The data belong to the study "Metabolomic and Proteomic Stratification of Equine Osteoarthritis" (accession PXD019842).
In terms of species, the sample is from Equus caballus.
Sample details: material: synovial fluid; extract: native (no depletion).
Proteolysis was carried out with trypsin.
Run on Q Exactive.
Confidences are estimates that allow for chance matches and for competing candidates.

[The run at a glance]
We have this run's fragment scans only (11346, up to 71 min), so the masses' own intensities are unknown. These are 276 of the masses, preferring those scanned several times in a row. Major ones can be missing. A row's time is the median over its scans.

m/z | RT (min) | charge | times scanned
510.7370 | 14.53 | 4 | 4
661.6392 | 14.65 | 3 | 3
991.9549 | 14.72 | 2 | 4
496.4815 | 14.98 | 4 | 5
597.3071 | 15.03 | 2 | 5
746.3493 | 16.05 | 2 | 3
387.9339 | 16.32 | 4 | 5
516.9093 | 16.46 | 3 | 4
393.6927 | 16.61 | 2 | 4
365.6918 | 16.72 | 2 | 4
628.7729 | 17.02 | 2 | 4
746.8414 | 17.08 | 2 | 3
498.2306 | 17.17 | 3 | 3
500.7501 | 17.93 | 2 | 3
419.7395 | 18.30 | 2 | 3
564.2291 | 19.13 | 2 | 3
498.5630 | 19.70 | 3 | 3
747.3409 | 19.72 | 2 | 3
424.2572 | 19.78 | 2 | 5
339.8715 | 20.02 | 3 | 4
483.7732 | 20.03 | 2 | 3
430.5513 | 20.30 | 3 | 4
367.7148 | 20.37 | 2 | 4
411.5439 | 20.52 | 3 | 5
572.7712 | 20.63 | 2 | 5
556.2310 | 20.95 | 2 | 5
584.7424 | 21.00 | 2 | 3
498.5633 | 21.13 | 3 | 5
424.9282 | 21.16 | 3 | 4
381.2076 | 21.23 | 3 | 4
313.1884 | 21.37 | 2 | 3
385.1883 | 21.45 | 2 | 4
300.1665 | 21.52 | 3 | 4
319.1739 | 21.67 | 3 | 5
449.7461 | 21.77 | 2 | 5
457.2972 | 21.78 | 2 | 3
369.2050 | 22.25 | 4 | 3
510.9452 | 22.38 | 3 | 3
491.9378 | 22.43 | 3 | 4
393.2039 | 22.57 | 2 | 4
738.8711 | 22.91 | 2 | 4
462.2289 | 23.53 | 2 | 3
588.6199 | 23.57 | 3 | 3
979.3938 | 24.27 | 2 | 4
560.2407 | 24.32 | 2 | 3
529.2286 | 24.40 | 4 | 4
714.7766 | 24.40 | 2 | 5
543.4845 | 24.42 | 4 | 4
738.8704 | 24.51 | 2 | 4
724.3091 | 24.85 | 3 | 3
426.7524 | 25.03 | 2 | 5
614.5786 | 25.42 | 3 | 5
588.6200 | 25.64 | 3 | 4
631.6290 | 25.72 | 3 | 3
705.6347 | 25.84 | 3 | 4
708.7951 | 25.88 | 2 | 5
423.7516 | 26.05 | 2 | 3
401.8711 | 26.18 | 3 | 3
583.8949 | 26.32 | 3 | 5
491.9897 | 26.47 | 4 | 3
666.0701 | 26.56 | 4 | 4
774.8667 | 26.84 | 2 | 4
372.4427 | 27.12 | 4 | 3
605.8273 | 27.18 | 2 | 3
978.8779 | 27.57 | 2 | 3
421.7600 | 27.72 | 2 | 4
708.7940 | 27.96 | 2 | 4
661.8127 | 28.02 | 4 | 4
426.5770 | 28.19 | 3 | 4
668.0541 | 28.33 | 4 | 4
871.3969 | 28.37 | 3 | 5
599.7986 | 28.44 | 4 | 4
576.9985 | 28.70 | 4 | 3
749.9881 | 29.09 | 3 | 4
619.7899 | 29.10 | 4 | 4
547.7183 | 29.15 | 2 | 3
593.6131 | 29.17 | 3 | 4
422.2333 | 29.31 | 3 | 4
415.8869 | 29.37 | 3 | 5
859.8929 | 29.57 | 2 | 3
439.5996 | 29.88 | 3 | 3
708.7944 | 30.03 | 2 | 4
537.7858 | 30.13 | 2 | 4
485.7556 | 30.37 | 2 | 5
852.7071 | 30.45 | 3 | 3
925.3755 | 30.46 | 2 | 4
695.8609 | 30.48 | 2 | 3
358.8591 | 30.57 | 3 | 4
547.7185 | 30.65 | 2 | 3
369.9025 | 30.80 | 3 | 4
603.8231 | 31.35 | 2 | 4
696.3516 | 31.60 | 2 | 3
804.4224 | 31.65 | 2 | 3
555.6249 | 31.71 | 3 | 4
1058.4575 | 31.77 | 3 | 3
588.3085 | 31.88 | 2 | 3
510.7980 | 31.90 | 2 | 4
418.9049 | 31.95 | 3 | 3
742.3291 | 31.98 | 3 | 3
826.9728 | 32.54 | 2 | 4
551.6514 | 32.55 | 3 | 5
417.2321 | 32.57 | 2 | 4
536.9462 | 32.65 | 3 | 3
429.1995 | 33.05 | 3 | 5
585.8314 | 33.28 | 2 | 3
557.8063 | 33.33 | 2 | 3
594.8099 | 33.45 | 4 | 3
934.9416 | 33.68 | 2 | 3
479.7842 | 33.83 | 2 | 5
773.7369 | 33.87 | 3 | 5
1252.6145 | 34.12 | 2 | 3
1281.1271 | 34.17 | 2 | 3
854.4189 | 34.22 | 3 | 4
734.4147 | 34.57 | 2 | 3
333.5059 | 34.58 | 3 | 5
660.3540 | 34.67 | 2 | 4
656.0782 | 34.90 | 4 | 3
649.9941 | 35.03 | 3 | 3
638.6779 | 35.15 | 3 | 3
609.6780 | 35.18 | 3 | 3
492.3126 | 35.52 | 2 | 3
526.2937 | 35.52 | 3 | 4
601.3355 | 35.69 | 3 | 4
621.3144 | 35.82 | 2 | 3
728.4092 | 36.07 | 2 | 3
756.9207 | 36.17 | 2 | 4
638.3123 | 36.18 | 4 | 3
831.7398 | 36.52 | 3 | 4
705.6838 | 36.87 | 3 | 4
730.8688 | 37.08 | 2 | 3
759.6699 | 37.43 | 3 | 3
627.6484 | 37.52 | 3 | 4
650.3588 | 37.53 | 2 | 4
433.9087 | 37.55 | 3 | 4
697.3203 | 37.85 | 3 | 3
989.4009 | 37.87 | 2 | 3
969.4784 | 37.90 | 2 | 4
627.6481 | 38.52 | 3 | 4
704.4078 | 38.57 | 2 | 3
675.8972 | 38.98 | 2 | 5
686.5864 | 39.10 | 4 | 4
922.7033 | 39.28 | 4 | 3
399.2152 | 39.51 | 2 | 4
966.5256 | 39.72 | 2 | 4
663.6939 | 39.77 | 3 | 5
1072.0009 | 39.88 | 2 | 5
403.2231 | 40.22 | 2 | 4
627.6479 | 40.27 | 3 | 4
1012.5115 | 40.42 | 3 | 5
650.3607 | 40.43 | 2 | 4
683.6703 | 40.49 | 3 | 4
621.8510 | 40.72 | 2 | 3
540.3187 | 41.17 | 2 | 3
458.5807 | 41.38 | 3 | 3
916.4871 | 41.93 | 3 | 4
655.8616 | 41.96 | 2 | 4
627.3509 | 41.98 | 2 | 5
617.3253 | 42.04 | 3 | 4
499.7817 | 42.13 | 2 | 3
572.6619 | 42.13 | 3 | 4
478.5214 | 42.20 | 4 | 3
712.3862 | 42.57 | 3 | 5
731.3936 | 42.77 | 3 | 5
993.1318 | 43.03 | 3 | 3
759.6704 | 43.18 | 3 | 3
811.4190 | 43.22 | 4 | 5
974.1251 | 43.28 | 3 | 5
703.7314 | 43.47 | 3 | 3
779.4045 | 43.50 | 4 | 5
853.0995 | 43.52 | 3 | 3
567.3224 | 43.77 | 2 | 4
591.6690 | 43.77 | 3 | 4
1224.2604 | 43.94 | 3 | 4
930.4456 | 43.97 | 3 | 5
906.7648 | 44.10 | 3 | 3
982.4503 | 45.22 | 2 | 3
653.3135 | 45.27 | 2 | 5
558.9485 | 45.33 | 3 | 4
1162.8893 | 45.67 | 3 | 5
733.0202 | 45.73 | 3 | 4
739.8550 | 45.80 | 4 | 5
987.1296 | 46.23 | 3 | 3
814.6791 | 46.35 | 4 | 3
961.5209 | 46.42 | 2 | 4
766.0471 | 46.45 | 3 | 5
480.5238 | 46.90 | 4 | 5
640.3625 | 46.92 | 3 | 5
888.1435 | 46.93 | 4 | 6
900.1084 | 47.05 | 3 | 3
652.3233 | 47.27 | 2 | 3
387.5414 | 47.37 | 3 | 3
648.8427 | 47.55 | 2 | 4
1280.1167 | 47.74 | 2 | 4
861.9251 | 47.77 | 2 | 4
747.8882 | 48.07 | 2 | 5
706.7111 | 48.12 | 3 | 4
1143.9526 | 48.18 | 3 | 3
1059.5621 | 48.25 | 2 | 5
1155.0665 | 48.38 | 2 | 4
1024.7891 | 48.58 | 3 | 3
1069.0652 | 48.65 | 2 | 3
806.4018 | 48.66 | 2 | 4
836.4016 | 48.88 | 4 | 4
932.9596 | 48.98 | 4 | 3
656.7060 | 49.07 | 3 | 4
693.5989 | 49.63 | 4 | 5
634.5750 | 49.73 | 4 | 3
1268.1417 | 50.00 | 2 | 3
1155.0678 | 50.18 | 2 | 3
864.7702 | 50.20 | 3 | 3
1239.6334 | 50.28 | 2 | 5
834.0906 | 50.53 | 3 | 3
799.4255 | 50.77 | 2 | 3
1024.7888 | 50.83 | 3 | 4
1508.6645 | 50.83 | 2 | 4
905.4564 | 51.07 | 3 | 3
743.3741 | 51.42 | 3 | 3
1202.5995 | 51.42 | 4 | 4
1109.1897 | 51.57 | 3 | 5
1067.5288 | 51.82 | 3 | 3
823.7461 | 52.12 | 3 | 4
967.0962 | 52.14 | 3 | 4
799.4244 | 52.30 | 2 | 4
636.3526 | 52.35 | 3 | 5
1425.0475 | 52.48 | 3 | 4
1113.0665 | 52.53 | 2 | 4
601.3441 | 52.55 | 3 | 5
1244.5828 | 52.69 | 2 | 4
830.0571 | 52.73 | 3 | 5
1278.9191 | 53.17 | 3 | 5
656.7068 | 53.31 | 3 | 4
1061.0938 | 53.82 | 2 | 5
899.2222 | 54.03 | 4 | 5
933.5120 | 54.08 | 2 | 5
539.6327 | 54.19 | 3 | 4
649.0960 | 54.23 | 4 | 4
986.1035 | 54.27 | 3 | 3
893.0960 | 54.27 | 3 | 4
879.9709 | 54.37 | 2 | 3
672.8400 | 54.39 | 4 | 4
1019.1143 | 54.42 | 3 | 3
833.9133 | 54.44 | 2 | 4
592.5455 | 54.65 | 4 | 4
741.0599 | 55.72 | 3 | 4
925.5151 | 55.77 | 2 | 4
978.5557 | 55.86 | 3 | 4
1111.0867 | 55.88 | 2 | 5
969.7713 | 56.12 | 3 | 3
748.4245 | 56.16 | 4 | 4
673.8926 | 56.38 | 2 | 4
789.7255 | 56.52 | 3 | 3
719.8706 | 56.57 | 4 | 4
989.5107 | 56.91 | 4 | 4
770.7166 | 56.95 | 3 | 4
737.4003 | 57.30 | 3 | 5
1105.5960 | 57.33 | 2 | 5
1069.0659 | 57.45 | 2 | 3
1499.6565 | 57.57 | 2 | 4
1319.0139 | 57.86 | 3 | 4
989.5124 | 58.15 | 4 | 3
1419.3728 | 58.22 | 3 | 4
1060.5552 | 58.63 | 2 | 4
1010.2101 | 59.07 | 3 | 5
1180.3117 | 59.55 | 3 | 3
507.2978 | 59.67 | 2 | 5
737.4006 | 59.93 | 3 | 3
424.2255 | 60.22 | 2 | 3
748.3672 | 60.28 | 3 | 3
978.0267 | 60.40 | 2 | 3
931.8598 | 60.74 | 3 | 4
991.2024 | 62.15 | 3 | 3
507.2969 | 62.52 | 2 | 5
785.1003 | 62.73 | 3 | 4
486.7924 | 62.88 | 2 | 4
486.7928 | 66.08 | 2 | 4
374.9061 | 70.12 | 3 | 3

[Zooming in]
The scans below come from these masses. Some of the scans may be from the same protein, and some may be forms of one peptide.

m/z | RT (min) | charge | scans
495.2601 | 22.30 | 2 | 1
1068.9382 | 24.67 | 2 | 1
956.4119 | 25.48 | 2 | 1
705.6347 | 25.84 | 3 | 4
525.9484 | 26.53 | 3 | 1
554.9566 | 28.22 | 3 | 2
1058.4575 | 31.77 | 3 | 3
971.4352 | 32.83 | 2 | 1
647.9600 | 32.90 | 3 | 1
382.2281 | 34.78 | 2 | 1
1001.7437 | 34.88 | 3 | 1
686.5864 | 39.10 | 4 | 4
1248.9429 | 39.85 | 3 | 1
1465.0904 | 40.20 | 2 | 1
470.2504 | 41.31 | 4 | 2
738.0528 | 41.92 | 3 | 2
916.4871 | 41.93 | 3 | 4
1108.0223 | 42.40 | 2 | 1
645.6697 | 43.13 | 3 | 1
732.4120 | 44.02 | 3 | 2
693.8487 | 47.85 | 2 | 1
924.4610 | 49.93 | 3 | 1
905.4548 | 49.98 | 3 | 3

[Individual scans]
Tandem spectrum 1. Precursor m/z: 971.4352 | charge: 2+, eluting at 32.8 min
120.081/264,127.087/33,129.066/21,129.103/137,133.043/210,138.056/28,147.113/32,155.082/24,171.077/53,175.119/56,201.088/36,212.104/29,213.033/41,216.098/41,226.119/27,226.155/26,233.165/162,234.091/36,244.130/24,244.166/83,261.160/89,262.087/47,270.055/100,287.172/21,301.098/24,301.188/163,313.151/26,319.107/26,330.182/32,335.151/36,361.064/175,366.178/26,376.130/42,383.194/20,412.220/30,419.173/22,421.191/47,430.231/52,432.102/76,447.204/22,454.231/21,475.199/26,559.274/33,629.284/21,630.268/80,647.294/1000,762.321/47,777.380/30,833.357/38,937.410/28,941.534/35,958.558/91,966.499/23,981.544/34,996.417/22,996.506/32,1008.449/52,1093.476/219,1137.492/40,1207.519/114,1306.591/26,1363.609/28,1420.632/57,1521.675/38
Fragment assignments:
| m/z | ion |
|---|---|
| 120.081 | imm(F) |
| 133.043 | imm(C(cam)) |
| 175.119 | y1 |
| 212.104 | int NP |
| 216.098 | int NT |
| 233.165 | a2 |
| 234.091 | int C(+57.02)T-CO |
| 261.160 | b2 |
| 262.087 | int C(+57.02)T |
| 301.098 | int C(+57.02)TG-H2O |
| 313.151 | int PNT |
| 319.107 | int C(+57.02)TG |
| 335.151 | y2 |
| 376.130 | int NTC(+57.02) |
| 419.173 | y3-NH3 |
| 421.191 | b3 |
| 629.284 | y5-H2O |
| 630.268 | y5-NH3 |
| 647.294 | y5 |
| 762.321 | y6 |
| 833.357 | y7 |
| 996.417 | y8 |
| 1093.476 | y9 |
| 1207.519 | y10 |
| 1306.591 | y11 |
| 1363.609 | y12 |
| 1420.632 | y13 |
| 1521.675 | y14 |
Match: FLC(+57.02)TGGVNPYADPNTC(+57.02)R (firm)
Source protein: Complement factor B (CFB, A0A3Q2IDD2)

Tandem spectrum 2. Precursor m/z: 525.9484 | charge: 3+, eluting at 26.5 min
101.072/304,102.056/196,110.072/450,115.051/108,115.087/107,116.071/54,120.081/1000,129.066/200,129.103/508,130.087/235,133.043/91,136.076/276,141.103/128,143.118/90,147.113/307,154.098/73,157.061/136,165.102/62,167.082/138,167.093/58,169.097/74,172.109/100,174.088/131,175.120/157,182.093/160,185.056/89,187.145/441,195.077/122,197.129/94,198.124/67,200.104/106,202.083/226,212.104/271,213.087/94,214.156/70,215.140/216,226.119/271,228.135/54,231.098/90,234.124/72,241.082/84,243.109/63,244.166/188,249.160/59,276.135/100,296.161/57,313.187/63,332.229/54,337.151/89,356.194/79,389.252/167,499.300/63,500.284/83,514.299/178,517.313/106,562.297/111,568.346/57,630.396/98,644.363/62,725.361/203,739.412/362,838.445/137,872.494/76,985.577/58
Fragment assignments:
| m/z | ion |
|---|---|
| 101.072 | imm(Q) |
| 120.081 | imm(F) |
| 129.103 | y1-H2O |
| 130.087 | y1-NH3 |
| 147.113 | y1 |
| 174.088 | a2 |
| 185.056 | b2-NH3 |
| 202.083 | b2 |
| 332.229 | y2 |
| 356.194 | int QLN |
| 389.252 | y3 |
| 499.300 | y4-H2O |
| 500.284 | y4-NH3 |
| 517.313 | y4 |
| 630.396 | y5 |
| 872.494 | y7 |
| 985.577 | y8 |
Match: NSNFQLNQLQGK(+57.02)K (good)
Source protein: Serotransferrin (TF, P27425)

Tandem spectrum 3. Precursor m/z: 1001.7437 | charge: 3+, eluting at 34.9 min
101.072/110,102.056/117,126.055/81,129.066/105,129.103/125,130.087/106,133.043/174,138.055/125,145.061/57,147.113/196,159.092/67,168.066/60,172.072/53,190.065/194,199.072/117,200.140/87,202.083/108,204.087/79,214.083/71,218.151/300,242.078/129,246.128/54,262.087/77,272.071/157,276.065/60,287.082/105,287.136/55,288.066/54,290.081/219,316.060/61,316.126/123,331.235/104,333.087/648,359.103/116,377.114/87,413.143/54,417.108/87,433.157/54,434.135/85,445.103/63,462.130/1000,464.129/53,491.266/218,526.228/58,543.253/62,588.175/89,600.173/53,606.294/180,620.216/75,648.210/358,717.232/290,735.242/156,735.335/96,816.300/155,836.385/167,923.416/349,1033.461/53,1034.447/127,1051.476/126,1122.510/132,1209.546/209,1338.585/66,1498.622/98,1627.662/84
Fragment assignments:
| m/z | ion |
|---|---|
| 101.072 | imm(Q) |
| 102.056 | imm(E) |
| 129.103 | y1-H2O |
| 130.087 | y1-NH3 |
| 133.043 | imm(C(cam)) |
| 145.061 | int SG |
| 147.113 | y1 |
| 159.092 | imm(W) |
| 172.072 | int GN |
| 190.065 | a1 |
| 200.140 | y2-H2O |
| 202.083 | int NS |
| 218.151 | y2 |
| 262.087 | int EC(+57.02)-CO |
| 272.071 | int EC(+57.02)-H2O |
| 276.065 | int DC(+57.02) |
| 287.136 | int SAQ |
| 290.081 | int EC(+57.02) |
| 316.126 | int NSGG |
| 331.235 | y3 |
| 333.087 | b2 |
| 359.103 | int C(+57.02)ES-H2O |
| 377.114 | int C(+57.02)ES |
| 433.157 | int STED |
| 434.135 | a3 |
| 462.130 | b3 |
| 491.266 | y4 |
| 606.294 | y5 |
| 620.216 | a4 |
| 648.210 | b4 |
| 717.232 | b5-H2O |
| 735.242 | b5 |
| 735.335 | y6 |
| 816.300 | b6-H2O |
| 836.385 | y7 |
| 923.416 | y8 |
| 1033.461 | y9-H2O |
| 1034.447 | y9-NH3 |
| 1051.476 | y9 |
| 1122.510 | y10 |
| 1209.546 | y11 |
| 1338.585 | y12 |
| 1498.622 | y13 |
| 1627.662 | y14 |
Match: (+57.02)-C(+57.02)DEWSVNSGGNIEC(+57.02)ESAQSTEDC(+57.02)IAK (fair)
Source protein: Serotransferrin (TF, P27425), if the peptide is right

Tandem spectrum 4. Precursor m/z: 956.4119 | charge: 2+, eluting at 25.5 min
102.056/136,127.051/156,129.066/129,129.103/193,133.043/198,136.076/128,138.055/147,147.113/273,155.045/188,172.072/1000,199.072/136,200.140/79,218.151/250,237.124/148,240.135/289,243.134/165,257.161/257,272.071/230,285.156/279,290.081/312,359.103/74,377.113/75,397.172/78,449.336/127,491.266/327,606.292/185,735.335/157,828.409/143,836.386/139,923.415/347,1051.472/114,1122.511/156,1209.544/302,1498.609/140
Fragment assignments:
| m/z | ion |
|---|---|
| 102.056 | imm(E) |
| 129.103 | y1-H2O |
| 133.043 | imm(C(cam)) |
| 147.113 | y1 |
| 155.045 | b2-NH3 |
| 172.072 | b2 |
| 200.140 | y2-H2O |
| 218.151 | y2 |
| 243.134 | int IE |
| 257.161 | a3 |
| 272.071 | int EC(+57.02)-H2O |
| 285.156 | b3 |
| 290.081 | int EC(+57.02) |
| 359.103 | int C(+57.02)ES-H2O |
| 377.113 | int C(+57.02)ES |
| 397.172 | b4-NH3 |
| 491.266 | y4 |
| 606.292 | y5 |
| 735.335 | y6 |
| 836.386 | y7 |
| 923.415 | y8 |
| 1051.472 | y9 |
| 1122.511 | y10 |
| 1209.544 | y11 |
| 1498.609 | y13 |
Match: GNIEC(+57.02)ESAQSTEDC(+57.02)IAK (firm)
Source protein: Serotransferrin (TF, P27425)

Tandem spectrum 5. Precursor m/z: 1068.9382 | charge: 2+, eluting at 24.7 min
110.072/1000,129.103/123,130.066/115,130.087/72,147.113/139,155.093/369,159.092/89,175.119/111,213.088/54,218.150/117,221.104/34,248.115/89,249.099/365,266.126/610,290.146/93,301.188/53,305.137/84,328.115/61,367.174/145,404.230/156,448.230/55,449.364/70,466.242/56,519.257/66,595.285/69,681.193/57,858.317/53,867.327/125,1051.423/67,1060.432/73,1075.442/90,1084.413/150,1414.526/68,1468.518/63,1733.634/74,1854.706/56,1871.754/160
Fragment assignments:
| m/z | ion |
|---|---|
| 110.072 | imm(H) |
| 129.103 | y1-H2O |
| 130.087 | y1-NH3 |
| 147.113 | y1 |
| 159.092 | imm(W) |
| 218.150 | y2 |
| 248.115 | b2-H2O |
| 249.099 | b2-NH3 |
| 266.126 | b2 |
| 367.174 | b3 |
| 404.230 | y3 |
| 448.230 | b4-H2O |
| 466.242 | b4 |
| 519.257 | y4 |
| 595.285 | b5 |
| 858.317 | b15-H2O^2+ |
| 867.327 | b15^2+ |
| 1060.432 | precursor-NH3^2+ |
| 1084.413 | y9 |
| 1414.526 | y12 |
| 1733.634 | b15 |
| 1871.754 | y16 |
Match: HQTVEQNTDGC(+57.02)NPDDWAK with a sodium ion in place of a proton (+21.982 Da); the site is not settled (good)
Source protein: a variant or close relative of Serotransferrin (TF, P27425)

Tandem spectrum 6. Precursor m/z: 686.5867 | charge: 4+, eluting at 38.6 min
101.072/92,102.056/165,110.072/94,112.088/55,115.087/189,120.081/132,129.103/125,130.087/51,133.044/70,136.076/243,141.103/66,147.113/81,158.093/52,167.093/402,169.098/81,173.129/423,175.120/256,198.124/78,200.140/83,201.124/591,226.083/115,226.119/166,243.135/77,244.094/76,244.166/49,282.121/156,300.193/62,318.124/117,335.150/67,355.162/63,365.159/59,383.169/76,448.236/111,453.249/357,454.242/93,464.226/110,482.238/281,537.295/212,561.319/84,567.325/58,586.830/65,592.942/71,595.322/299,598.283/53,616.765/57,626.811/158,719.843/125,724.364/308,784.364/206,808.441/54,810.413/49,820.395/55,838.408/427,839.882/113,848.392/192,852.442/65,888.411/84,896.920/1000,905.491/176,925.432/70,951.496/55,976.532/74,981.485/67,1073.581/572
Fragment assignments:
| m/z | ion |
|---|---|
| 101.072 | imm(Q) |
| 102.056 | imm(E) |
| 110.072 | imm(H) |
| 112.088 | imm(R-NH3) |
| 133.044 | imm(C(cam)) |
| 136.076 | imm(Y) |
| 158.093 | y1-NH3 |
| 167.093 | a1 |
| 173.129 | int TV-CO |
| 175.120 | y1 |
| 198.124 | int PQ-CO |
| 201.124 | int TV |
| 226.083 | int EN-H2O |
| 226.119 | int PQ |
| 243.135 | int LE |
| 244.094 | int EN |
| 282.121 | b2 |
| 318.124 | y2-NH3 |
| 335.150 | y2 |
| 355.162 | int PQE |
| 365.159 | b3-H2O |
| 383.169 | b3 |
| 448.236 | y3 |
| 453.249 | int NLPQ |
| 454.242 | a4 |
| 464.226 | b4-H2O |
| 482.238 | b4 |
| 561.319 | y4 |
| 567.325 | a5 |
| 595.322 | b5 |
| 598.283 | y14^3+ |
| 626.811 | y9^2+ |
| 719.843 | y11^2+ |
| 724.364 | b6 |
| 784.364 | y12^2+ |
| 810.413 | a7 |
| 820.395 | b7-H2O |
| 838.408 | b7 |
| 839.882 | y13-NH3^2+ |
| 848.392 | y13^2+ |
| 852.442 | y6 |
| 888.411 | y14-NH3^2+ |
| 896.920 | y14^2+ |
| 951.496 | b8 |
| 981.485 | y7 |
Match: H(+57.02)STVLENLPQEADRDEYQLLC(+57.02)R (tentative); or (+57.02)-HSTVLENLPQEADRDEYQLLC(+57.02)R (speculative)
The doubt is over which residue is modified.
Source protein: Serotransferrin (TF, P27425), if the peptide is right

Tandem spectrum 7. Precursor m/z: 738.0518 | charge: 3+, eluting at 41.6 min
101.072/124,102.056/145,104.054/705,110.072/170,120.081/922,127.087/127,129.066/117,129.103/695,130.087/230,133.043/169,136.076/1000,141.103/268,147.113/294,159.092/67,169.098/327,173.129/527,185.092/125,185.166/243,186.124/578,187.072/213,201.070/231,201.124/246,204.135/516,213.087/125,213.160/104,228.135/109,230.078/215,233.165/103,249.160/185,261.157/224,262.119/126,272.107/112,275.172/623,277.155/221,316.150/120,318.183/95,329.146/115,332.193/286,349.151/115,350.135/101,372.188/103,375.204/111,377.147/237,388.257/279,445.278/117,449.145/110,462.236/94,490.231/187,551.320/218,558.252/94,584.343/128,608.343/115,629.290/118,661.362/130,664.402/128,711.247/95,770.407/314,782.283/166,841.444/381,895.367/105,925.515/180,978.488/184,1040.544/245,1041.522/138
Fragment assignments:
| m/z | ion |
|---|---|
| 101.072 | int AG-CO |
| 102.056 | imm(E) |
| 104.054 | imm(M) |
| 120.081 | imm(F) |
| 129.066 | int AG |
| 129.103 | y1-H2O |
| 130.087 | y1-NH3 |
| 136.076 | imm(Y) |
| 147.113 | y1 |
| 173.129 | int SL-CO |
| 185.166 | a2 |
| 186.124 | y2-H2O |
| 187.072 | int GE |
| 201.124 | int SL |
| 204.135 | y2 |
| 213.160 | b2 |
| 230.078 | int DGG |
| 249.160 | int IY-CO |
| 262.119 | int GGF |
| 275.172 | y3 |
| 277.155 | int IY |
| 316.150 | int SLD |
| 318.183 | int GFI |
| 372.188 | int K(+57.02)GE |
| 375.204 | int GGFI |
| 377.147 | int DGGF |
| 388.257 | y4 |
| 551.320 | y5 |
| 584.343 | b5 |
| 664.402 | y6 |
| 770.407 | b7 |
| 841.444 | b8 |
| 925.515 | y9 |
| 1040.544 | y10 |
Match: IVK(+57.02)GEADAMSLDGGFIYIAGK (speculative); or (+57.02)-IVKGEADAMSLDGGFIYIAGK (speculative); or IVKGE(+57.02)ADAMSLDGGFIYIAGK (speculative)
The doubt is over which residue is modified.
Source protein: Serotransferrin (TF, P27425), if the peptide is right

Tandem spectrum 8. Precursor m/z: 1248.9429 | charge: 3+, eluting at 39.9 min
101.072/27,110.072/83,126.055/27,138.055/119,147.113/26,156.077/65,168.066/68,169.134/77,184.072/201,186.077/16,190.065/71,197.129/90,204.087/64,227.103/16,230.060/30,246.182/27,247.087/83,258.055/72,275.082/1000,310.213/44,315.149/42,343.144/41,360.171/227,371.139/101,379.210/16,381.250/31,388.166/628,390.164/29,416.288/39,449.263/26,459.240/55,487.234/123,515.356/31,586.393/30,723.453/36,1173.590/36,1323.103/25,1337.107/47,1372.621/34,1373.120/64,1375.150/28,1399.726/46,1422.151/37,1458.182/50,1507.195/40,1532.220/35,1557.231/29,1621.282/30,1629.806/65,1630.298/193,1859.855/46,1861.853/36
Fragment assignments:
| m/z | ion |
|---|---|
| 110.072 | imm(H) |
| 147.113 | y1 |
| 169.134 | int VP-CO |
| 190.065 | a1 |
| 197.129 | int VP |
| 227.103 | int PE |
| 246.182 | y2 |
| 247.087 | a2 |
| 275.082 | b2 |
| 310.213 | int LVP |
| 360.171 | a3 |
| 379.210 | int HAVA |
| 381.250 | int PVLA |
| 388.166 | b3 |
| 416.288 | y4 |
| 459.240 | a4 |
| 487.234 | b4 |
| 515.356 | y5 |
| 586.393 | y6 |
| 723.453 | y7 |
| 1375.150 | y25^2+ |
| 1399.726 | y13 |
| 1621.282 | y30-NH3^2+ |
| 1629.806 | y30^2+ |
| 1630.298 | y30^2+ M+1 |
Match: (+57.02)-C(+57.02)GLVPVLAENYETRPGSAC(+57.02)VDTPEEGYHAVAVVK (tentative)
Source protein: a variant or close relative of Serotransferrin (TF, P27425), if the peptide is right

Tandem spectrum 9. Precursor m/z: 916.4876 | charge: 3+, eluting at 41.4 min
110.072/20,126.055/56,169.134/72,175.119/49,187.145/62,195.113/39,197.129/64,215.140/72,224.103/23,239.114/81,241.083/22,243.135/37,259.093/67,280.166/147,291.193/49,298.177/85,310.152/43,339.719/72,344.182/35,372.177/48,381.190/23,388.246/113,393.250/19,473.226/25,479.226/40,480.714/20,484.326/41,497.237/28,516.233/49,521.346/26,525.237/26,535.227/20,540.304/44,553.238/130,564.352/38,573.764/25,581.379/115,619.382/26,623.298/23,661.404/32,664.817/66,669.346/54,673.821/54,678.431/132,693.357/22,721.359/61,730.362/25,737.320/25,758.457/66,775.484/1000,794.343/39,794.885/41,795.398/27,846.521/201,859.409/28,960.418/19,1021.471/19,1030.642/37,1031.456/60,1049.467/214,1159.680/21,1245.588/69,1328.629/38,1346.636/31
Fragment assignments:
| m/z | ion |
|---|---|
| 110.072 | imm(H) |
| 169.134 | int PV-CO |
| 175.119 | y1 |
| 187.145 | int TI-CO |
| 195.113 | int PP |
| 197.129 | int PV |
| 215.140 | int TI |
| 239.114 | b2 |
| 241.083 | int EE-H2O |
| 243.135 | int IE |
| 259.093 | int EE |
| 280.166 | int PVT-H2O |
| 291.193 | y5^2+ |
| 298.177 | int PVT |
| 310.152 | b3 |
| 339.719 | y6^2+ |
| 344.182 | int TIE |
| 372.177 | int IEE |
| 381.190 | b4 |
| 388.246 | y7^2+ |
| 473.226 | int TIEE |
| 480.714 | b11-H2O^2+ |
| 484.326 | y4 |
| 497.237 | int PSGPSA |
| 516.233 | b12-H2O^2+ |
| 525.237 | b12^2+ |
| 535.227 | b6-H2O |
| 540.304 | int PVTIE |
| 553.238 | b6 |
| 564.352 | y5-NH3 |
| 573.764 | b13^2+ |
| 581.379 | y5 |
| 623.298 | b14^2+ |
| 661.404 | y6-NH3 |
| 664.817 | b15-H2O^2+ |
| 669.346 | int PVTIEE |
| 673.821 | b15^2+ |
| 678.431 | y6 |
| 721.359 | b16-H2O^2+ |
| 730.362 | b16^2+ |
| 737.320 | b8 |
| 758.457 | y7-NH3 |
| 775.484 | y7 |
| 794.343 | b9 |
| 794.885 | b17^2+ |
| 846.521 | y8 |
| 859.409 | b18^2+ |
| 960.418 | b11-H2O |
| 1021.471 | a12 |
| 1030.642 | y10 |
| 1031.456 | b12-H2O |
| 1049.467 | b12 |
| 1159.680 | y11 |
| 1245.588 | b14 |
| 1328.629 | b15-H2O |
| 1346.636 | b15 |
Match: THAAGDPSGPSAPVTIEELAAPPPPVLR (firm)
Source protein: Alpha-1-B glycoprotein (A1BG, F6VJR6)

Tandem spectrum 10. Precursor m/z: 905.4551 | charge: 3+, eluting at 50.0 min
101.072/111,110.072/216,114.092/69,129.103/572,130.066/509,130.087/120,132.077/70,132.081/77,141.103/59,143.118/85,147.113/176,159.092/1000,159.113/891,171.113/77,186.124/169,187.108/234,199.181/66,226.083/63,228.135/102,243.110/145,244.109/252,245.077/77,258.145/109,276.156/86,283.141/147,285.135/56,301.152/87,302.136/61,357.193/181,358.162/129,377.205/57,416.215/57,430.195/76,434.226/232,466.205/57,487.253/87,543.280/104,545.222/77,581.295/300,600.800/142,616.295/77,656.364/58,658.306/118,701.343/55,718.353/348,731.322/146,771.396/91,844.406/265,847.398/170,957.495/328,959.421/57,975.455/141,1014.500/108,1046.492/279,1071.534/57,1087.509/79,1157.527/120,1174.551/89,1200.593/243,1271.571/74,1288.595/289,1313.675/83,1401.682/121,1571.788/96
Fragment assignments:
| m/z | ion |
|---|---|
| 101.072 | imm(Q) |
| 110.072 | imm(H) |
| 129.103 | y1-H2O |
| 130.087 | y1-NH3 |
| 143.118 | int GL-CO |
| 147.113 | y1 |
| 159.092 | imm(W) |
| 159.113 | a2 |
| 171.113 | int GL |
| 186.124 | int GK |
| 187.108 | b2 |
| 228.135 | int LN |
| 243.110 | int NQ |
| 244.109 | int WG |
| 245.077 | int ED |
| 258.145 | y2-H2O |
| 276.156 | y2 |
| 285.135 | int HF |
| 301.152 | int DGK |
| 302.136 | b3 |
| 357.193 | int IWG |
| 358.162 | int EDL |
| 377.205 | y3 |
| 416.215 | y4-H2O |
| 430.195 | int DGKE |
| 434.226 | y4 |
| 466.205 | int AQEH |
| 487.253 | b5 |
| 581.295 | y5 |
| 600.800 | b11^2+ |
| 616.295 | b6 |
| 701.343 | y12^2+ |
| 718.353 | y6 |
| 731.322 | b7 |
| 844.406 | b8 |
| 847.398 | y7 |
| 957.495 | b9 |
| 975.455 | y8 |
| 1046.492 | y9 |
| 1157.527 | y10-NH3 |
| 1174.551 | y10 |
| 1200.593 | b11 |
| 1271.571 | y11-NH3 |
| 1288.595 | y11 |
| 1313.675 | b12 |
| 1401.682 | y12 |
| 1571.788 | y14 |
Match: SVDGKEDLIWGLLNQAQEHFGTEK (firm)
Source protein: Serotransferrin (TF, P27425)

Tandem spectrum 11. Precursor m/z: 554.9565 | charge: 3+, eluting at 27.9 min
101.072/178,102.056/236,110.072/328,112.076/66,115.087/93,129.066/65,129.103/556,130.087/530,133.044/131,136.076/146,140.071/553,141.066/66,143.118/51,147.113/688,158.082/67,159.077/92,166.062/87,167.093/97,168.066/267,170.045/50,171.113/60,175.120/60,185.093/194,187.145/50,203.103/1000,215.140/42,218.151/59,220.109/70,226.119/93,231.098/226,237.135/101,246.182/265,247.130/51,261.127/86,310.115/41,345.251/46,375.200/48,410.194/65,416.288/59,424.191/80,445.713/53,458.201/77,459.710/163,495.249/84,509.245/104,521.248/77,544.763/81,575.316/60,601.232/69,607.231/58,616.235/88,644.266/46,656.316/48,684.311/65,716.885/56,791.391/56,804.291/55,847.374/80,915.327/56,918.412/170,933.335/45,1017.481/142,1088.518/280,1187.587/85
Fragment assignments:
| m/z | ion |
|---|---|
| 101.072 | imm(Q) |
| 102.056 | imm(E) |
| 110.072 | imm(H) |
| 129.103 | y1-H2O |
| 130.087 | y1-NH3 |
| 136.076 | imm(Y) |
| 147.113 | y1 |
| 203.103 | a2 |
| 231.098 | b2 |
| 246.182 | y2 |
| 345.251 | y3 |
| 416.288 | y4 |
| 521.248 | int PQTH(+57.02) |
| 684.311 | int PQTH(+57.02)Y |
| 716.885 | y12^2+ |
| 847.374 | int PQTH(+57.02)YY |
Match: TEPQTH(+57.02)YYAVAVVK (speculative)
Source protein: Serotransferrin (TF, P27425), if the peptide is right

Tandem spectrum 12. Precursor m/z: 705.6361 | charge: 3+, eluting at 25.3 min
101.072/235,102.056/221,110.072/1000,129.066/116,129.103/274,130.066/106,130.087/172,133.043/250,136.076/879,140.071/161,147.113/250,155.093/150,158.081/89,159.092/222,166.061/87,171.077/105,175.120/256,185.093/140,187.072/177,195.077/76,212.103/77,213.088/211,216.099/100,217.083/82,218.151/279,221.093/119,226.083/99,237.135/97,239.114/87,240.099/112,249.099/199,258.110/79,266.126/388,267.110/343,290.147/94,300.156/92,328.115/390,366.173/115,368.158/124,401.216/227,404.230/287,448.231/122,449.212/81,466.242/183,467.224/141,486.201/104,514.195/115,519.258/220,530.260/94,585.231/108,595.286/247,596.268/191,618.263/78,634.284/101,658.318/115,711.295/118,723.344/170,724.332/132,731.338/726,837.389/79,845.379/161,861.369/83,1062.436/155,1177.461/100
Against scan 5, this peptide measures about 21.98 Da lighter. The peaks in common include scan 5's b2, b4, b5, y1, y2, y3 and y4. Shifted by that mass: scan 5's y9 to 1062.436.
Fragment assignments:
| m/z | ion |
|---|---|
| 101.072 | imm(Q) |
| 102.056 | imm(E) |
| 110.072 | imm(H) |
| 129.103 | y1-H2O |
| 130.087 | y1-NH3 |
| 133.043 | imm(C(cam)) |
| 147.113 | y1 |
| 159.092 | imm(W) |
| 185.093 | int PD-CO |
| 212.103 | int NP |
| 213.088 | int PD |
| 216.099 | int NT |
| 217.083 | int TD |
| 218.151 | y2 |
| 240.099 | int EQ-H2O |
| 249.099 | b2-NH3 |
| 258.110 | int EQ |
| 266.126 | b2 |
| 328.115 | int PDD |
| 366.173 | y6^2+ |
| 404.230 | y3 |
| 448.231 | b4-H2O |
| 449.212 | b4-NH3 |
| 466.242 | b4 |
| 514.195 | int PDDW |
| 519.258 | y4 |
| 585.231 | int PDDWA |
| 595.286 | b5 |
| 634.284 | y5 |
| 723.344 | b6 |
| 731.338 | y6 |
| 837.389 | b7 |
| 845.379 | y7 |
| 1062.436 | y9 |
| 1177.461 | y10 |
Match: HQTVEQNTDGC(+57.02)NPDDWAK (firm)
Source protein: a variant or close relative of Serotransferrin (TF, P27425)

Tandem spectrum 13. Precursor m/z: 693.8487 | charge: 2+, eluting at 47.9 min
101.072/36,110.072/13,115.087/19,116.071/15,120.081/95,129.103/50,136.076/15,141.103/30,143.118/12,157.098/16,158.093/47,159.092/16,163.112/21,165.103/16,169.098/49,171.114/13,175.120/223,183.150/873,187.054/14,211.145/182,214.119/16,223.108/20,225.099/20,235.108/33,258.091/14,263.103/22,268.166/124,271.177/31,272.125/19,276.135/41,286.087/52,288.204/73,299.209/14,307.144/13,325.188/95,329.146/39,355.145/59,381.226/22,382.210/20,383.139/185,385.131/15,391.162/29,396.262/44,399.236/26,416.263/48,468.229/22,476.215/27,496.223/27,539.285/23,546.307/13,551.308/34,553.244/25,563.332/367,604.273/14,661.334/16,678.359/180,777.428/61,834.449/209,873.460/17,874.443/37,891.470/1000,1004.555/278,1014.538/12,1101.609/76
Fragment assignments:
| m/z | ion |
|---|---|
| 101.072 | imm(Q) |
| 120.081 | imm(F) |
| 129.103 | int GV-CO |
| 141.103 | int AP-CO |
| 143.118 | int LG-CO |
| 157.098 | int GV |
| 158.093 | y1-NH3 |
| 169.098 | int AP |
| 171.114 | int LG |
| 175.120 | y1 |
| 183.150 | int PL-CO |
| 187.054 | a2 |
| 211.145 | int PL |
| 214.119 | int GGV |
| 235.108 | int DF-CO |
| 258.091 | a3 |
| 263.103 | int DF |
| 268.166 | int PLG |
| 271.177 | y2-NH3 |
| 272.125 | int GVD |
| 276.135 | int FQ |
| 286.087 | b3 |
| 288.204 | y2 |
| 325.188 | int PLGG |
| 329.146 | int GGVD |
| 355.145 | a4 |
| 383.139 | b4 |
| 391.162 | int DFQ |
| 399.236 | y3-NH3 |
| 416.263 | y3 |
| 468.229 | a5 |
| 496.223 | b5 |
| 539.285 | int PLGGVD |
| 546.307 | y4-NH3 |
| 551.308 | y10^2+ |
| 553.244 | b6 |
| 563.332 | y4 |
| 661.334 | y5-NH3 |
| 678.359 | y5 |
| 777.428 | y6 |
| 834.449 | y7 |
| 873.460 | y8-H2O |
| 874.443 | y8-NH3 |
| 891.470 | y8 |
| 1004.555 | y9 |
| 1101.609 | y10 |
Match: C(+39.99)AAPLGGVDFQLR (fair)
Source protein: Alpha-1-B glycoprotein (A1BG, F6VJR6), if the peptide is right

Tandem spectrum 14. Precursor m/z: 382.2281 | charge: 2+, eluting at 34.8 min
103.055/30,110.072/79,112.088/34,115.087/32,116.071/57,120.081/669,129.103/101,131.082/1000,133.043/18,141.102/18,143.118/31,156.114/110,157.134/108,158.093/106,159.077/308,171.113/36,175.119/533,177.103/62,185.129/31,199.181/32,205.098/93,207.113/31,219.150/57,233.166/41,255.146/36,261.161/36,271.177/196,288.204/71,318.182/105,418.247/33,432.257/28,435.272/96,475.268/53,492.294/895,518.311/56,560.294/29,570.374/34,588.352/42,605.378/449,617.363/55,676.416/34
Fragment assignments:
| m/z | ion |
|---|---|
| 112.088 | imm(R-NH3) |
| 120.081 | imm(F) |
| 131.082 | a2 |
| 143.118 | int LG-CO |
| 157.134 | int AL-CO |
| 158.093 | y1-NH3 |
| 159.077 | b2 |
| 171.113 | int LG |
| 175.119 | y1 |
| 177.103 | int GF-CO |
| 185.129 | int AL |
| 205.098 | int GF |
| 233.166 | int FL-CO |
| 261.161 | int FL |
| 271.177 | y2-NH3 |
| 288.204 | y2 |
| 318.182 | int LGF |
| 418.247 | y3-NH3 |
| 435.272 | y3 |
| 475.268 | y4-NH3 |
| 492.294 | y4 |
| 588.352 | y5-NH3 |
| 605.378 | y5 |
| 676.416 | y6 |
Match: SALGFLR (firm)
Source protein: Serotransferrin (TF, P27425)

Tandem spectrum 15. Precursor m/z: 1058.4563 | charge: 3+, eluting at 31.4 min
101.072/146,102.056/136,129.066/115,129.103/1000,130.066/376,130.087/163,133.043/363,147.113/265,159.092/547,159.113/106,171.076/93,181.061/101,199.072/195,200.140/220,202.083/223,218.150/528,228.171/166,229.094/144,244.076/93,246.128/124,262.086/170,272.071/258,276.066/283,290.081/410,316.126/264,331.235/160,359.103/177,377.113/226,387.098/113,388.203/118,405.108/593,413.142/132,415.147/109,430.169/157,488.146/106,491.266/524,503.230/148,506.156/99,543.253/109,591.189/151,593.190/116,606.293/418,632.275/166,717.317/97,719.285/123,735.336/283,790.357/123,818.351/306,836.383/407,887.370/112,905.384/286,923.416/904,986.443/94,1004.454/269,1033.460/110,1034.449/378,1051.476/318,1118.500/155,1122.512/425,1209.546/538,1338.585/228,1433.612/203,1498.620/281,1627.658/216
Against scan 4, this peptide measures about 1261.54 Da heavier. Shared peaks include that scan's y5, y6, y7, y8, y9, y10, y11 and y13. Moved by the same mass: scan 4's b2 to 1433.612 (b13 here).
Fragment assignments:
| m/z | ion |
|---|---|
| 101.072 | imm(Q) |
| 102.056 | imm(E) |
| 129.103 | y1-H2O |
| 130.087 | y1-NH3 |
| 133.043 | imm(C(cam)) |
| 147.113 | y1 |
| 159.092 | imm(W) |
| 200.140 | y2-H2O |
| 202.083 | int NS |
| 218.150 | y2 |
| 228.171 | b2 |
| 229.094 | int GGN |
| 262.086 | int EC(+57.02)-CO |
| 272.071 | int EC(+57.02)-H2O |
| 276.066 | int C(+57.02)D |
| 290.081 | int EC(+57.02) |
| 316.126 | int NSGG |
| 331.235 | y3 |
| 359.103 | int C(+57.02)ES-H2O |
| 377.113 | int C(+57.02)ES |
| 387.098 | int C(+57.02)DE-H2O |
| 388.203 | b3 |
| 405.108 | int C(+57.02)DE |
| 491.266 | y4 |
| 503.230 | b4 |
| 506.156 | int EC(+57.02)ES |
| 591.189 | int C(+57.02)DEW |
| 606.293 | y5 |
| 632.275 | b5 |
| 717.317 | b13^2+ |
| 735.336 | y6 |
| 790.357 | a6 |
| 818.351 | b6 |
| 836.383 | y7 |
| 887.370 | b7-H2O |
| 905.384 | b7 |
| 923.416 | y8 |
| 986.443 | b8-H2O |
| 1004.454 | b8 |
| 1033.460 | y9-H2O |
| 1034.449 | y9-NH3 |
| 1051.476 | y9 |
| 1118.500 | b9 |
| 1122.512 | y10 |
| 1209.546 | y11 |
| 1338.585 | y12 |
| 1433.612 | b13 |
| 1498.620 | y13 |
| 1627.658 | y14 |
Match: VKC(+57.02)DEWSVNSGGNIEC(+57.02)ESAQSTEDC(+57.02)IAK (firm)
Source protein: Serotransferrin (TF, P27425)

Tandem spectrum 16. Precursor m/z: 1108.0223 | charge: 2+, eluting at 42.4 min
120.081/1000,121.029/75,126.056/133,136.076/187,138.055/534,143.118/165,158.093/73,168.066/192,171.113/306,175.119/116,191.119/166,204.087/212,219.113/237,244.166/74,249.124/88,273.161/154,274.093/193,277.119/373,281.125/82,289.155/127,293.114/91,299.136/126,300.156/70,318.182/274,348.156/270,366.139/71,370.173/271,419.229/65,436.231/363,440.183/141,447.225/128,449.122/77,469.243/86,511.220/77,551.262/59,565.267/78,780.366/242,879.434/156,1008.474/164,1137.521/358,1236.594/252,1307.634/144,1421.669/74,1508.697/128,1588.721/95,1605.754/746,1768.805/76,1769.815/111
Fragment assignments:
| m/z | ion |
|---|---|
| 120.081 | imm(F) |
| 136.076 | imm(Y) |
| 143.118 | a2 |
| 158.093 | y1-NH3 |
| 171.113 | b2 |
| 175.119 | y1 |
| 191.119 | int AF-CO |
| 219.113 | int AF |
| 249.124 | int FE-CO |
| 277.119 | int FE |
| 281.125 | int PSN-H2O |
| 293.114 | int EY |
| 299.136 | int PSN |
| 300.156 | int AVE |
| 318.182 | b3 |
| 348.156 | int AFE |
| 370.173 | int PSNA |
| 419.229 | a4 |
| 436.231 | y3 |
| 440.183 | int FEY |
| 447.225 | b4 |
| 469.243 | int PSNAV |
| 511.220 | int AFEY |
| 551.262 | y4 |
| 780.366 | y6 |
| 879.434 | y7 |
| 1008.474 | y8 |
| 1137.521 | y9 |
| 1236.594 | y10 |
| 1307.634 | y11 |
| 1421.669 | y12 |
| 1508.697 | y13 |
| 1588.721 | y14-NH3 |
| 1605.754 | y14 |
| 1768.805 | y15 |
| 1769.815 | y15 M+1 |
Match: VAFEYPSNAVEEVTQDNFR (firm)
Source protein: Inter-alpha-trypsin inhibitor heavy chain 4 (ITIH4, A0A3Q2H3F6)

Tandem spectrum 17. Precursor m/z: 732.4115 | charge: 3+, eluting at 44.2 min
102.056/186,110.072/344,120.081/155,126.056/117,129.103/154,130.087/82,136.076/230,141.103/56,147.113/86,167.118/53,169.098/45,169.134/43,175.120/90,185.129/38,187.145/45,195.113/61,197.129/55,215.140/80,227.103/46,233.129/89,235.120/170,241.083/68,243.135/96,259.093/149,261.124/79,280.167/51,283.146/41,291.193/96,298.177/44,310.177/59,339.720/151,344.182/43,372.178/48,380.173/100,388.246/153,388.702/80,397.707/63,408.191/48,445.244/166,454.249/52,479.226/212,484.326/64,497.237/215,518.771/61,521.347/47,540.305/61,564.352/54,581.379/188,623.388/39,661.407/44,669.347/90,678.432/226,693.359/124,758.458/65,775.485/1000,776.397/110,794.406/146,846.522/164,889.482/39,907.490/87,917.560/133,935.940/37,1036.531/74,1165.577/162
Compared with scan 9, this peptide measures about 552.23 Da lighter. Shared peaks include scan 9's y4, y5, y5^2+, y6, y6^2+, y7, y7^2+ and y8. Moved by the same mass: that scan's b12 to 497.237 (b6 here), b14 to 693.359 (b8 here), b15 to 794.406 (b9 here).
Fragment assignments:
| m/z | ion |
|---|---|
| 102.056 | imm(E) |
| 141.103 | int AP-CO |
| 167.118 | int PP-CO |
| 169.098 | int AP |
| 169.134 | int PV-CO |
| 175.120 | y1 |
| 185.129 | int LA |
| 187.145 | int TI-CO |
| 195.113 | int PP |
| 197.129 | int PV |
| 215.140 | int TI |
| 241.083 | int EE-H2O |
| 243.135 | int IE |
| 259.093 | int EE |
| 280.167 | int PVT-H2O |
| 291.193 | y5^2+ |
| 298.177 | int PVT |
| 339.720 | y6^2+ |
| 344.182 | int TIE |
| 372.178 | int IEE |
| 388.246 | y7^2+ |
| 408.191 | b5-H2O |
| 479.226 | b6-H2O |
| 484.326 | y4 |
| 497.237 | b6 |
| 540.305 | int PVTIE |
| 564.352 | y5-NH3 |
| 581.379 | y5 |
| 661.407 | y6-NH3 |
| 669.347 | int PVTIEE |
| 678.432 | y6 |
| 693.359 | b8 |
| 758.458 | y7-NH3 |
| 775.485 | y7 |
| 776.397 | b9-H2O |
| 794.406 | b9 |
| 846.522 | y8 |
| 889.482 | b10-H2O |
| 907.490 | b10 |
| 917.560 | y9 |
| 1036.531 | b11 |
| 1165.577 | b12 |
Match: PSGPSAPVTIEELAAPPPPVLR (firm)
Source protein: Alpha-1-B glycoprotein (A1BG, F6VJR6)

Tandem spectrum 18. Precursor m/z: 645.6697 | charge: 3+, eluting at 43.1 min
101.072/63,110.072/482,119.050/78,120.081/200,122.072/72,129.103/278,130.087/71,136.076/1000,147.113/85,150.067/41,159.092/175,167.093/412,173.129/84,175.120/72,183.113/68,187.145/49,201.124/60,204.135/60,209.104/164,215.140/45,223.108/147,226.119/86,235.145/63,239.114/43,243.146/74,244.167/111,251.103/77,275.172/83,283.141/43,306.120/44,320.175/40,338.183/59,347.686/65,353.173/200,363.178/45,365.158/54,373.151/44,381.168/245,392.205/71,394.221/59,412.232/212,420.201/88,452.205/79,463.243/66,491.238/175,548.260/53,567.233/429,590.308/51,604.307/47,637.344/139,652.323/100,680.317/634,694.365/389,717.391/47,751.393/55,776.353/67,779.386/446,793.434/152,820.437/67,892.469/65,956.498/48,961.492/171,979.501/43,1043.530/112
Fragment assignments:
| m/z | ion |
|---|---|
| 101.072 | imm(Q) |
| 110.072 | imm(H) |
| 129.103 | y1-H2O |
| 130.087 | y1-NH3 |
| 136.076 | imm(Y) |
| 147.113 | y1 |
| 159.092 | imm(W) |
| 167.093 | a1 |
| 173.129 | int LS-CO |
| 183.113 | int LS-H2O |
| 201.124 | int LS |
| 204.135 | y2 |
| 209.104 | int HA |
| 223.108 | int SY-CO |
| 226.119 | int PQ |
| 251.103 | int SY |
| 275.172 | y3 |
| 283.141 | int GPQ |
| 347.686 | y7^2+ |
| 353.173 | a2 |
| 363.178 | int PQH |
| 373.151 | int WAD |
| 381.168 | b2 |
| 394.221 | y4-H2O |
| 412.232 | y4 |
| 420.201 | int GPQH |
| 452.205 | b3 |
| 491.238 | int PQHAG |
| 567.233 | b4 |
| 637.344 | y6 |
| 652.323 | a5 |
| 680.317 | b5 |
| 694.365 | y7 |
| 751.393 | a6 |
| 779.386 | b6 |
| 793.434 | y8 |
| 892.469 | b7 |
| 956.498 | y9 |
| 961.492 | b8-H2O |
| 979.501 | b8 |
| 1043.530 | y10 |
Match: H(+57.02)WADLVLSYVGPQHAGK (tentative); or (+57.02)-HWADLVLSYVGPQHAGK (speculative)
The doubt is over which residue is modified.
Source protein: Alpha-1-B glycoprotein (A1BG, F6VJR6), if the peptide is right

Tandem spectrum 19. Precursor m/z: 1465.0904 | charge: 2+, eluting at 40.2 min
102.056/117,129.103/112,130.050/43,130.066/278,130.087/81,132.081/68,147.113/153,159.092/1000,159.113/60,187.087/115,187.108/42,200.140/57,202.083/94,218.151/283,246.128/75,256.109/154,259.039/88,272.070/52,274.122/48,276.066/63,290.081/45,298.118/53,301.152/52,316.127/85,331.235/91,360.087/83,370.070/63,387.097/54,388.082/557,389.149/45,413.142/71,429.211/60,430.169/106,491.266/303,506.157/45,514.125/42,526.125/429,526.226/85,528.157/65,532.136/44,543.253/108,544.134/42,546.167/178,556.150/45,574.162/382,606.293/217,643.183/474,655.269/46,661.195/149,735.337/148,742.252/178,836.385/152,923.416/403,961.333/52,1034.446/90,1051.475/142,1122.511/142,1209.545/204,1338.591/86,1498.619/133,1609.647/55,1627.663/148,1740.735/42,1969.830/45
Compared with scan 15, this peptide measures about 244.18 Da lighter. Recurring here: scan 15's y7, y8, y9, y10, y11, y12, y13 and y14. Moved by the same mass: that scan's b6 to 574.162 (b4 here), b7 to 661.195 (b5 here).
Fragment assignments:
| m/z | ion |
|---|---|
| 102.056 | imm(E) |
| 129.103 | y1-H2O |
| 130.087 | y1-NH3 |
| 147.113 | y1 |
| 159.092 | imm(W) |
| 159.113 | int SV-CO |
| 187.108 | int SV |
| 200.140 | y2-H2O |
| 202.083 | int NS |
| 218.151 | y2 |
| 256.109 | int WS-H2O |
| 259.039 | b2 |
| 272.070 | int EC(+57.02)-H2O |
| 274.122 | int WS |
| 276.066 | int DC(+57.02) |
| 290.081 | int EC(+57.02) |
| 301.152 | int SVN |
| 316.127 | int NSGG |
| 331.235 | y3 |
| 360.087 | a3 |
| 370.070 | b3-H2O |
| 388.082 | b3 |
| 389.149 | int DC(+57.02)I |
| 491.266 | y4 |
| 506.157 | int EC(+57.02)ES |
| 546.167 | a4 |
| 556.150 | b4-H2O |
| 574.162 | b4 |
| 606.293 | y5 |
| 643.183 | b5-H2O |
| 661.195 | b5 |
| 735.337 | y6 |
| 742.252 | b6-H2O |
| 836.385 | y7 |
| 923.416 | y8 |
| 961.333 | b8 |
| 1034.446 | y9-NH3 |
| 1051.475 | y9 |
| 1122.511 | y10 |
| 1209.545 | y11 |
| 1338.591 | y12 |
| 1498.619 | y13 |
| 1609.647 | y14-H2O |
| 1627.663 | y14 |
| 1740.735 | y15 |
Match: C(+39.99)DEWSVNSGGNIEC(+57.02)ESAQSTEDC(+57.02)IAK (fair)
Source protein: Serotransferrin (TF, P27425), if the peptide is right

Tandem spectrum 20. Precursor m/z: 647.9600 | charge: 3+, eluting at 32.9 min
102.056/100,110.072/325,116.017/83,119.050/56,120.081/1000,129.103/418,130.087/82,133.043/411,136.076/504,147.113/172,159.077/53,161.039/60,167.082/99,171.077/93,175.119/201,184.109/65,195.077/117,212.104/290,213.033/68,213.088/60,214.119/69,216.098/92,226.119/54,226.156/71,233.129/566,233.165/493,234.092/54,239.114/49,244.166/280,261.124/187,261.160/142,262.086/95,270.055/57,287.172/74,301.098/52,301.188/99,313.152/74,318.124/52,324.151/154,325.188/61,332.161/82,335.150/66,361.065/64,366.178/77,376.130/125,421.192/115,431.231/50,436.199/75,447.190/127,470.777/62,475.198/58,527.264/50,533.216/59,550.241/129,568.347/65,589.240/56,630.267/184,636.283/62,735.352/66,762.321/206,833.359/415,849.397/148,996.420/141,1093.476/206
The same neutral mass as scan 1, at another charge and at about the same time. Shared peaks include scan 1's b2, b3, y1, y2, y6, y7, y8 and y9.
Fragment assignments:
| m/z | ion |
|---|---|
| 120.081 | imm(F) |
| 133.043 | imm(C(cam)) |
| 136.076 | imm(Y) |
| 159.077 | int TG |
| 175.119 | y1 |
| 184.109 | int NP-CO |
| 212.104 | int NP |
| 213.088 | int DP |
| 214.119 | int VN |
| 216.098 | int NT |
| 233.129 | int PY-CO |
| 233.165 | a2 |
| 234.092 | int C(+57.02)T-CO |
| 261.124 | int PY |
| 261.160 | b2 |
| 262.086 | int C(+57.02)T |
| 313.152 | int PNT |
| 318.124 | y2-NH3 |
| 324.151 | y5^2+ |
| 332.161 | int PYA |
| 335.150 | y2 |
| 376.130 | int NTC(+57.02) |
| 421.192 | b3 |
| 436.199 | y3 |
| 447.190 | int PYAD |
| 533.216 | y4-NH3 |
| 550.241 | y4 |
| 630.267 | y5-NH3 |
| 636.283 | b6 |
| 735.352 | b7 |
| 762.321 | y6 |
| 833.359 | y7 |
| 849.397 | b8 |
| 996.420 | y8 |
| 1093.476 | y9 |
Match: FLC(+57.02)TGGVNPYADPNTC(+57.02)R (firm)
Source protein: Complement factor B (CFB, A0A3Q2IDD2)

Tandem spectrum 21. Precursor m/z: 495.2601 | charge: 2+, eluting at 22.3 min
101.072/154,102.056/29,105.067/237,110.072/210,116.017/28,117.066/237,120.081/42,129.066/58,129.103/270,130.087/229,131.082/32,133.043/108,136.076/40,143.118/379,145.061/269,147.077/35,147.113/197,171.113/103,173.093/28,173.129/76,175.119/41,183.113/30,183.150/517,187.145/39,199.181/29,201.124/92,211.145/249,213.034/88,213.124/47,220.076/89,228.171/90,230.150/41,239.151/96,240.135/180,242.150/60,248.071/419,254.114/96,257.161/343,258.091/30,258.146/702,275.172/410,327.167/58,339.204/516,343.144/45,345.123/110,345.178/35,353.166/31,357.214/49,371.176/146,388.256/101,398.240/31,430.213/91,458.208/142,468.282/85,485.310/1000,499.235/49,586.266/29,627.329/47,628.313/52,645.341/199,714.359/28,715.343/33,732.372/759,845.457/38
Fragment assignments:
| m/z | ion |
|---|---|
| 101.072 | imm(Q) |
| 117.066 | a2 |
| 129.103 | y1-H2O |
| 130.087 | y1-NH3 |
| 133.043 | imm(C(cam)) |
| 143.118 | int GI-CO |
| 145.061 | b2 |
| 147.113 | y1 |
| 171.113 | int GI |
| 173.129 | int IS-CO |
| 183.113 | int IS-H2O |
| 183.150 | int PI-CO |
| 201.124 | int IS |
| 211.145 | int PI |
| 220.076 | int SC(+57.02)-CO |
| 230.150 | a3 |
| 240.135 | b3-H2O |
| 242.150 | int IQ |
| 248.071 | int SC(+57.02) |
| 257.161 | y2-H2O |
| 258.091 | int C(+57.02)P |
| 258.146 | b3 |
| 275.172 | y2 |
| 327.167 | b4-H2O |
| 339.204 | int PIQ |
| 345.123 | int SC(+57.02)P |
| 345.178 | b4 |
| 371.176 | int C(+57.02)PI |
| 388.256 | y3 |
| 458.208 | int ISC(+57.02)P |
| 468.282 | y4-NH3 |
| 485.310 | y4 |
| 499.235 | int C(+57.02)PIQ |
| 628.313 | y5-NH3 |
| 645.341 | y5 |
| 714.359 | y6-H2O |
| 715.343 | b7 |
| 732.372 | y6 |
| 845.457 | y7 |
Match: SGISC(+57.02)PIQK (firm)
Source protein: NPC intracellular cholesterol transporter 2 (NPC2, F7CIW5)

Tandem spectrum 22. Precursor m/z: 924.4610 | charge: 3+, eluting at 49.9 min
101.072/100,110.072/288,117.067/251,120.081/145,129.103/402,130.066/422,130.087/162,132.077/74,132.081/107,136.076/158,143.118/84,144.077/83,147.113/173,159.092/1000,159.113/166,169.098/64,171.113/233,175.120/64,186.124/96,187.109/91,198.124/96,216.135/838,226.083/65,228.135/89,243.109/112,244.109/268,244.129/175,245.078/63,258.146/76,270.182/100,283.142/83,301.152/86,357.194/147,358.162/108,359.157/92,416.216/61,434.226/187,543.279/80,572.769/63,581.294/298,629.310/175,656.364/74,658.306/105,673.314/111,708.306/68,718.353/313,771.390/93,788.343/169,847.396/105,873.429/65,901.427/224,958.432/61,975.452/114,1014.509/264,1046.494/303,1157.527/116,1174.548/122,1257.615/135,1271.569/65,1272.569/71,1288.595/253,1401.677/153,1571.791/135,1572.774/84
Fragment assignments:
| m/z | ion |
|---|---|
| 101.072 | imm(Q) |
| 110.072 | imm(H) |
| 117.067 | a1 |
| 120.081 | imm(F) |
| 129.103 | y1-H2O |
| 130.087 | y1-NH3 |
| 143.118 | int GL-CO |
| 147.113 | y1 |
| 159.092 | imm(W) |
| 171.113 | int GL |
| 186.124 | int GK |
| 216.135 | a2 |
| 228.135 | int LN |
| 243.109 | int NQ |
| 244.109 | int WG |
| 244.129 | b2 |
| 245.078 | int ED |
| 258.146 | y2-H2O |
| 301.152 | int DGK |
| 357.194 | int IWG |
| 358.162 | int EDL |
| 359.157 | b3 |
| 416.216 | y4-H2O |
| 434.226 | y4 |
| 581.294 | y5 |
| 629.310 | b11^2+ |
| 673.314 | b6 |
| 718.353 | y6 |
| 788.343 | b7 |
| 847.396 | y7 |
| 873.429 | a8 |
| 901.427 | b8 |
| 958.432 | y8-NH3 |
| 975.452 | y8 |
| 1014.509 | b9 |
| 1046.494 | y9 |
| 1157.527 | y10-NH3 |
| 1174.548 | y10 |
| 1257.615 | b11 |
| 1271.569 | y11-NH3 |
| 1272.569 | y11-NH3 M+1 |
| 1288.595 | y11 |
| 1401.677 | y12 |
| 1571.791 | y14 |
Match: (+57.02)-SVDGKEDLIWGLLNQAQEHFGTEK (tentative); or SVDGK(+57.02)EDLIWGLLNQAQEHFGTEK (speculative); or SVD(+57.02)GKEDLIWGLLNQAQEHFGTEK (speculative); or SVDGKE(+57.02)DLIWGLLNQAQEHFGTEK (speculative)
The doubt is over which residue is modified.
Source protein: Serotransferrin (TF, P27425), if the peptide is right

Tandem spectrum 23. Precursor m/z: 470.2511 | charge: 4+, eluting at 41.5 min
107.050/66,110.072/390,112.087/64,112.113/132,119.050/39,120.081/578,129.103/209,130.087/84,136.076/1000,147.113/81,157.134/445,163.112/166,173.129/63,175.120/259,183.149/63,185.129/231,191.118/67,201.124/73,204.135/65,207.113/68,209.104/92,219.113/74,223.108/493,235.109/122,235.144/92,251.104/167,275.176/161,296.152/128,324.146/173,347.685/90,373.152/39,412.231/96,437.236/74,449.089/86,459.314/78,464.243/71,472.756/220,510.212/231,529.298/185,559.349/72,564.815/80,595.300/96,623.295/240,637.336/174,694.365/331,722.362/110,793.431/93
Fragment assignments:
| m/z | ion |
|---|---|
| 110.072 | imm(H) |
| 129.103 | y1-H2O |
| 130.087 | y1-NH3 |
| 136.076 | imm(Y) |
| 147.113 | y1 |
| 173.129 | int LS-CO |
| 201.124 | int LS |
| 204.135 | y2 |
| 209.104 | int HA |
| 223.108 | int SY-CO |
| 251.104 | int SY |
| 296.152 | a2 |
| 324.146 | b2 |
| 347.685 | y7^2+ |
| 373.152 | int WAD |
| 412.231 | y4 |
| 510.212 | b4 |
| 595.300 | a5 |
| 623.295 | b5 |
| 637.336 | y6 |
| 694.365 | y7 |
| 722.362 | b6 |
| 793.431 | y8 |
Match: HWADLVLSYVGPQHAGK (firm)
Source protein: Alpha-1-B glycoprotein (A1BG, F6VJR6)

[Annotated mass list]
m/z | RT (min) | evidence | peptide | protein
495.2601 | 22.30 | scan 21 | SGISC(+57.02)PIQK | NPC2
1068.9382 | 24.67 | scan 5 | HQTVEQNTDGC(+57.02)NPDDWAK plus a sodium ion in place of a proton (+21.982 Da), site not determined | a variant or close relative of TF
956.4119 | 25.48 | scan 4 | GNIEC(+57.02)ESAQSTEDC(+57.02)IAK | TF
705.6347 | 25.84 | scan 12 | HQTVEQNTDGC(+57.02)NPDDWAK | a variant or close relative of TF
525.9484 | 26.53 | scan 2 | NSNFQLNQLQGK(+57.02)K | TF
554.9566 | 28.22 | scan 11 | TEPQTH(+57.02)YYAVAVVK (only a guess) | TF, if the peptide is right
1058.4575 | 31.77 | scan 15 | VKC(+57.02)DEWSVNSGGNIEC(+57.02)ESAQSTEDC(+57.02)IAK | TF
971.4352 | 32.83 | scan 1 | FLC(+57.02)TGGVNPYADPNTC(+57.02)R | CFB
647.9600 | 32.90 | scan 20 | FLC(+57.02)TGGVNPYADPNTC(+57.02)R | CFB
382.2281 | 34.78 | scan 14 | SALGFLR | TF
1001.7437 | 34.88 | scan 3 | (+57.02)-C(+57.02)DEWSVNSGGNIEC(+57.02)ESAQSTEDC(+57.02)IAK (uncertain) | TF, if the peptide is right
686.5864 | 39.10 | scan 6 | H(+57.02)STVLENLPQEADRDEYQLLC(+57.02)R (only a guess) | TF, if the peptide is right
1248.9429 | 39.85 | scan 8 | (+57.02)-C(+57.02)GLVPVLAENYETRPGSAC(+57.02)VDTPEEGYHAVAVVK (only a guess) | a variant or close relative of TF, if the peptide is right
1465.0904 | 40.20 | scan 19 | C(+39.99)DEWSVNSGGNIEC(+57.02)ESAQSTEDC(+57.02)IAK (uncertain) | TF, if the peptide is right
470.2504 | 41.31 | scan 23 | HWADLVLSYVGPQHAGK | A1BG
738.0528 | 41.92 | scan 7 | IVK(+57.02)GEADAMSLDGGFIYIAGK (only a guess) | TF, if the peptide is right
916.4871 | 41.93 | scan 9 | THAAGDPSGPSAPVTIEELAAPPPPVLR | A1BG
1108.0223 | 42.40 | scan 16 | VAFEYPSNAVEEVTQDNFR | ITIH4
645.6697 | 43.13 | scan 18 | H(+57.02)WADLVLSYVGPQHAGK (only a guess) | A1BG, if the peptide is right
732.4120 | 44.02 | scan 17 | PSGPSAPVTIEELAAPPPPVLR | A1BG
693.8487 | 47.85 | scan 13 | C(+39.99)AAPLGGVDFQLR (uncertain) | A1BG, if the peptide is right
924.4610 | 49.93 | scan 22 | (+57.02)-SVDGKEDLIWGLLNQAQEHFGTEK (only a guess) | TF, if the peptide is right
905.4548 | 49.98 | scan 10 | SVDGKEDLIWGLLNQAQEHFGTEK | TF

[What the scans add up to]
- Scans 2, 4, 5, 10, 12, 14 and 15: 6 peptides of Serotransferrin (TF, P27425) or of its close relatives. Scans 3, 6, 7, 8, 11, 19 and 22 may belong here too.
- Scans 9, 17 and 23: 3 peptides of Alpha-1-B glycoprotein (A1BG, F6VJR6). These scans cover residues 189-216 and 462-478 of its 506 residues. Scans 13 and 18 may belong here too.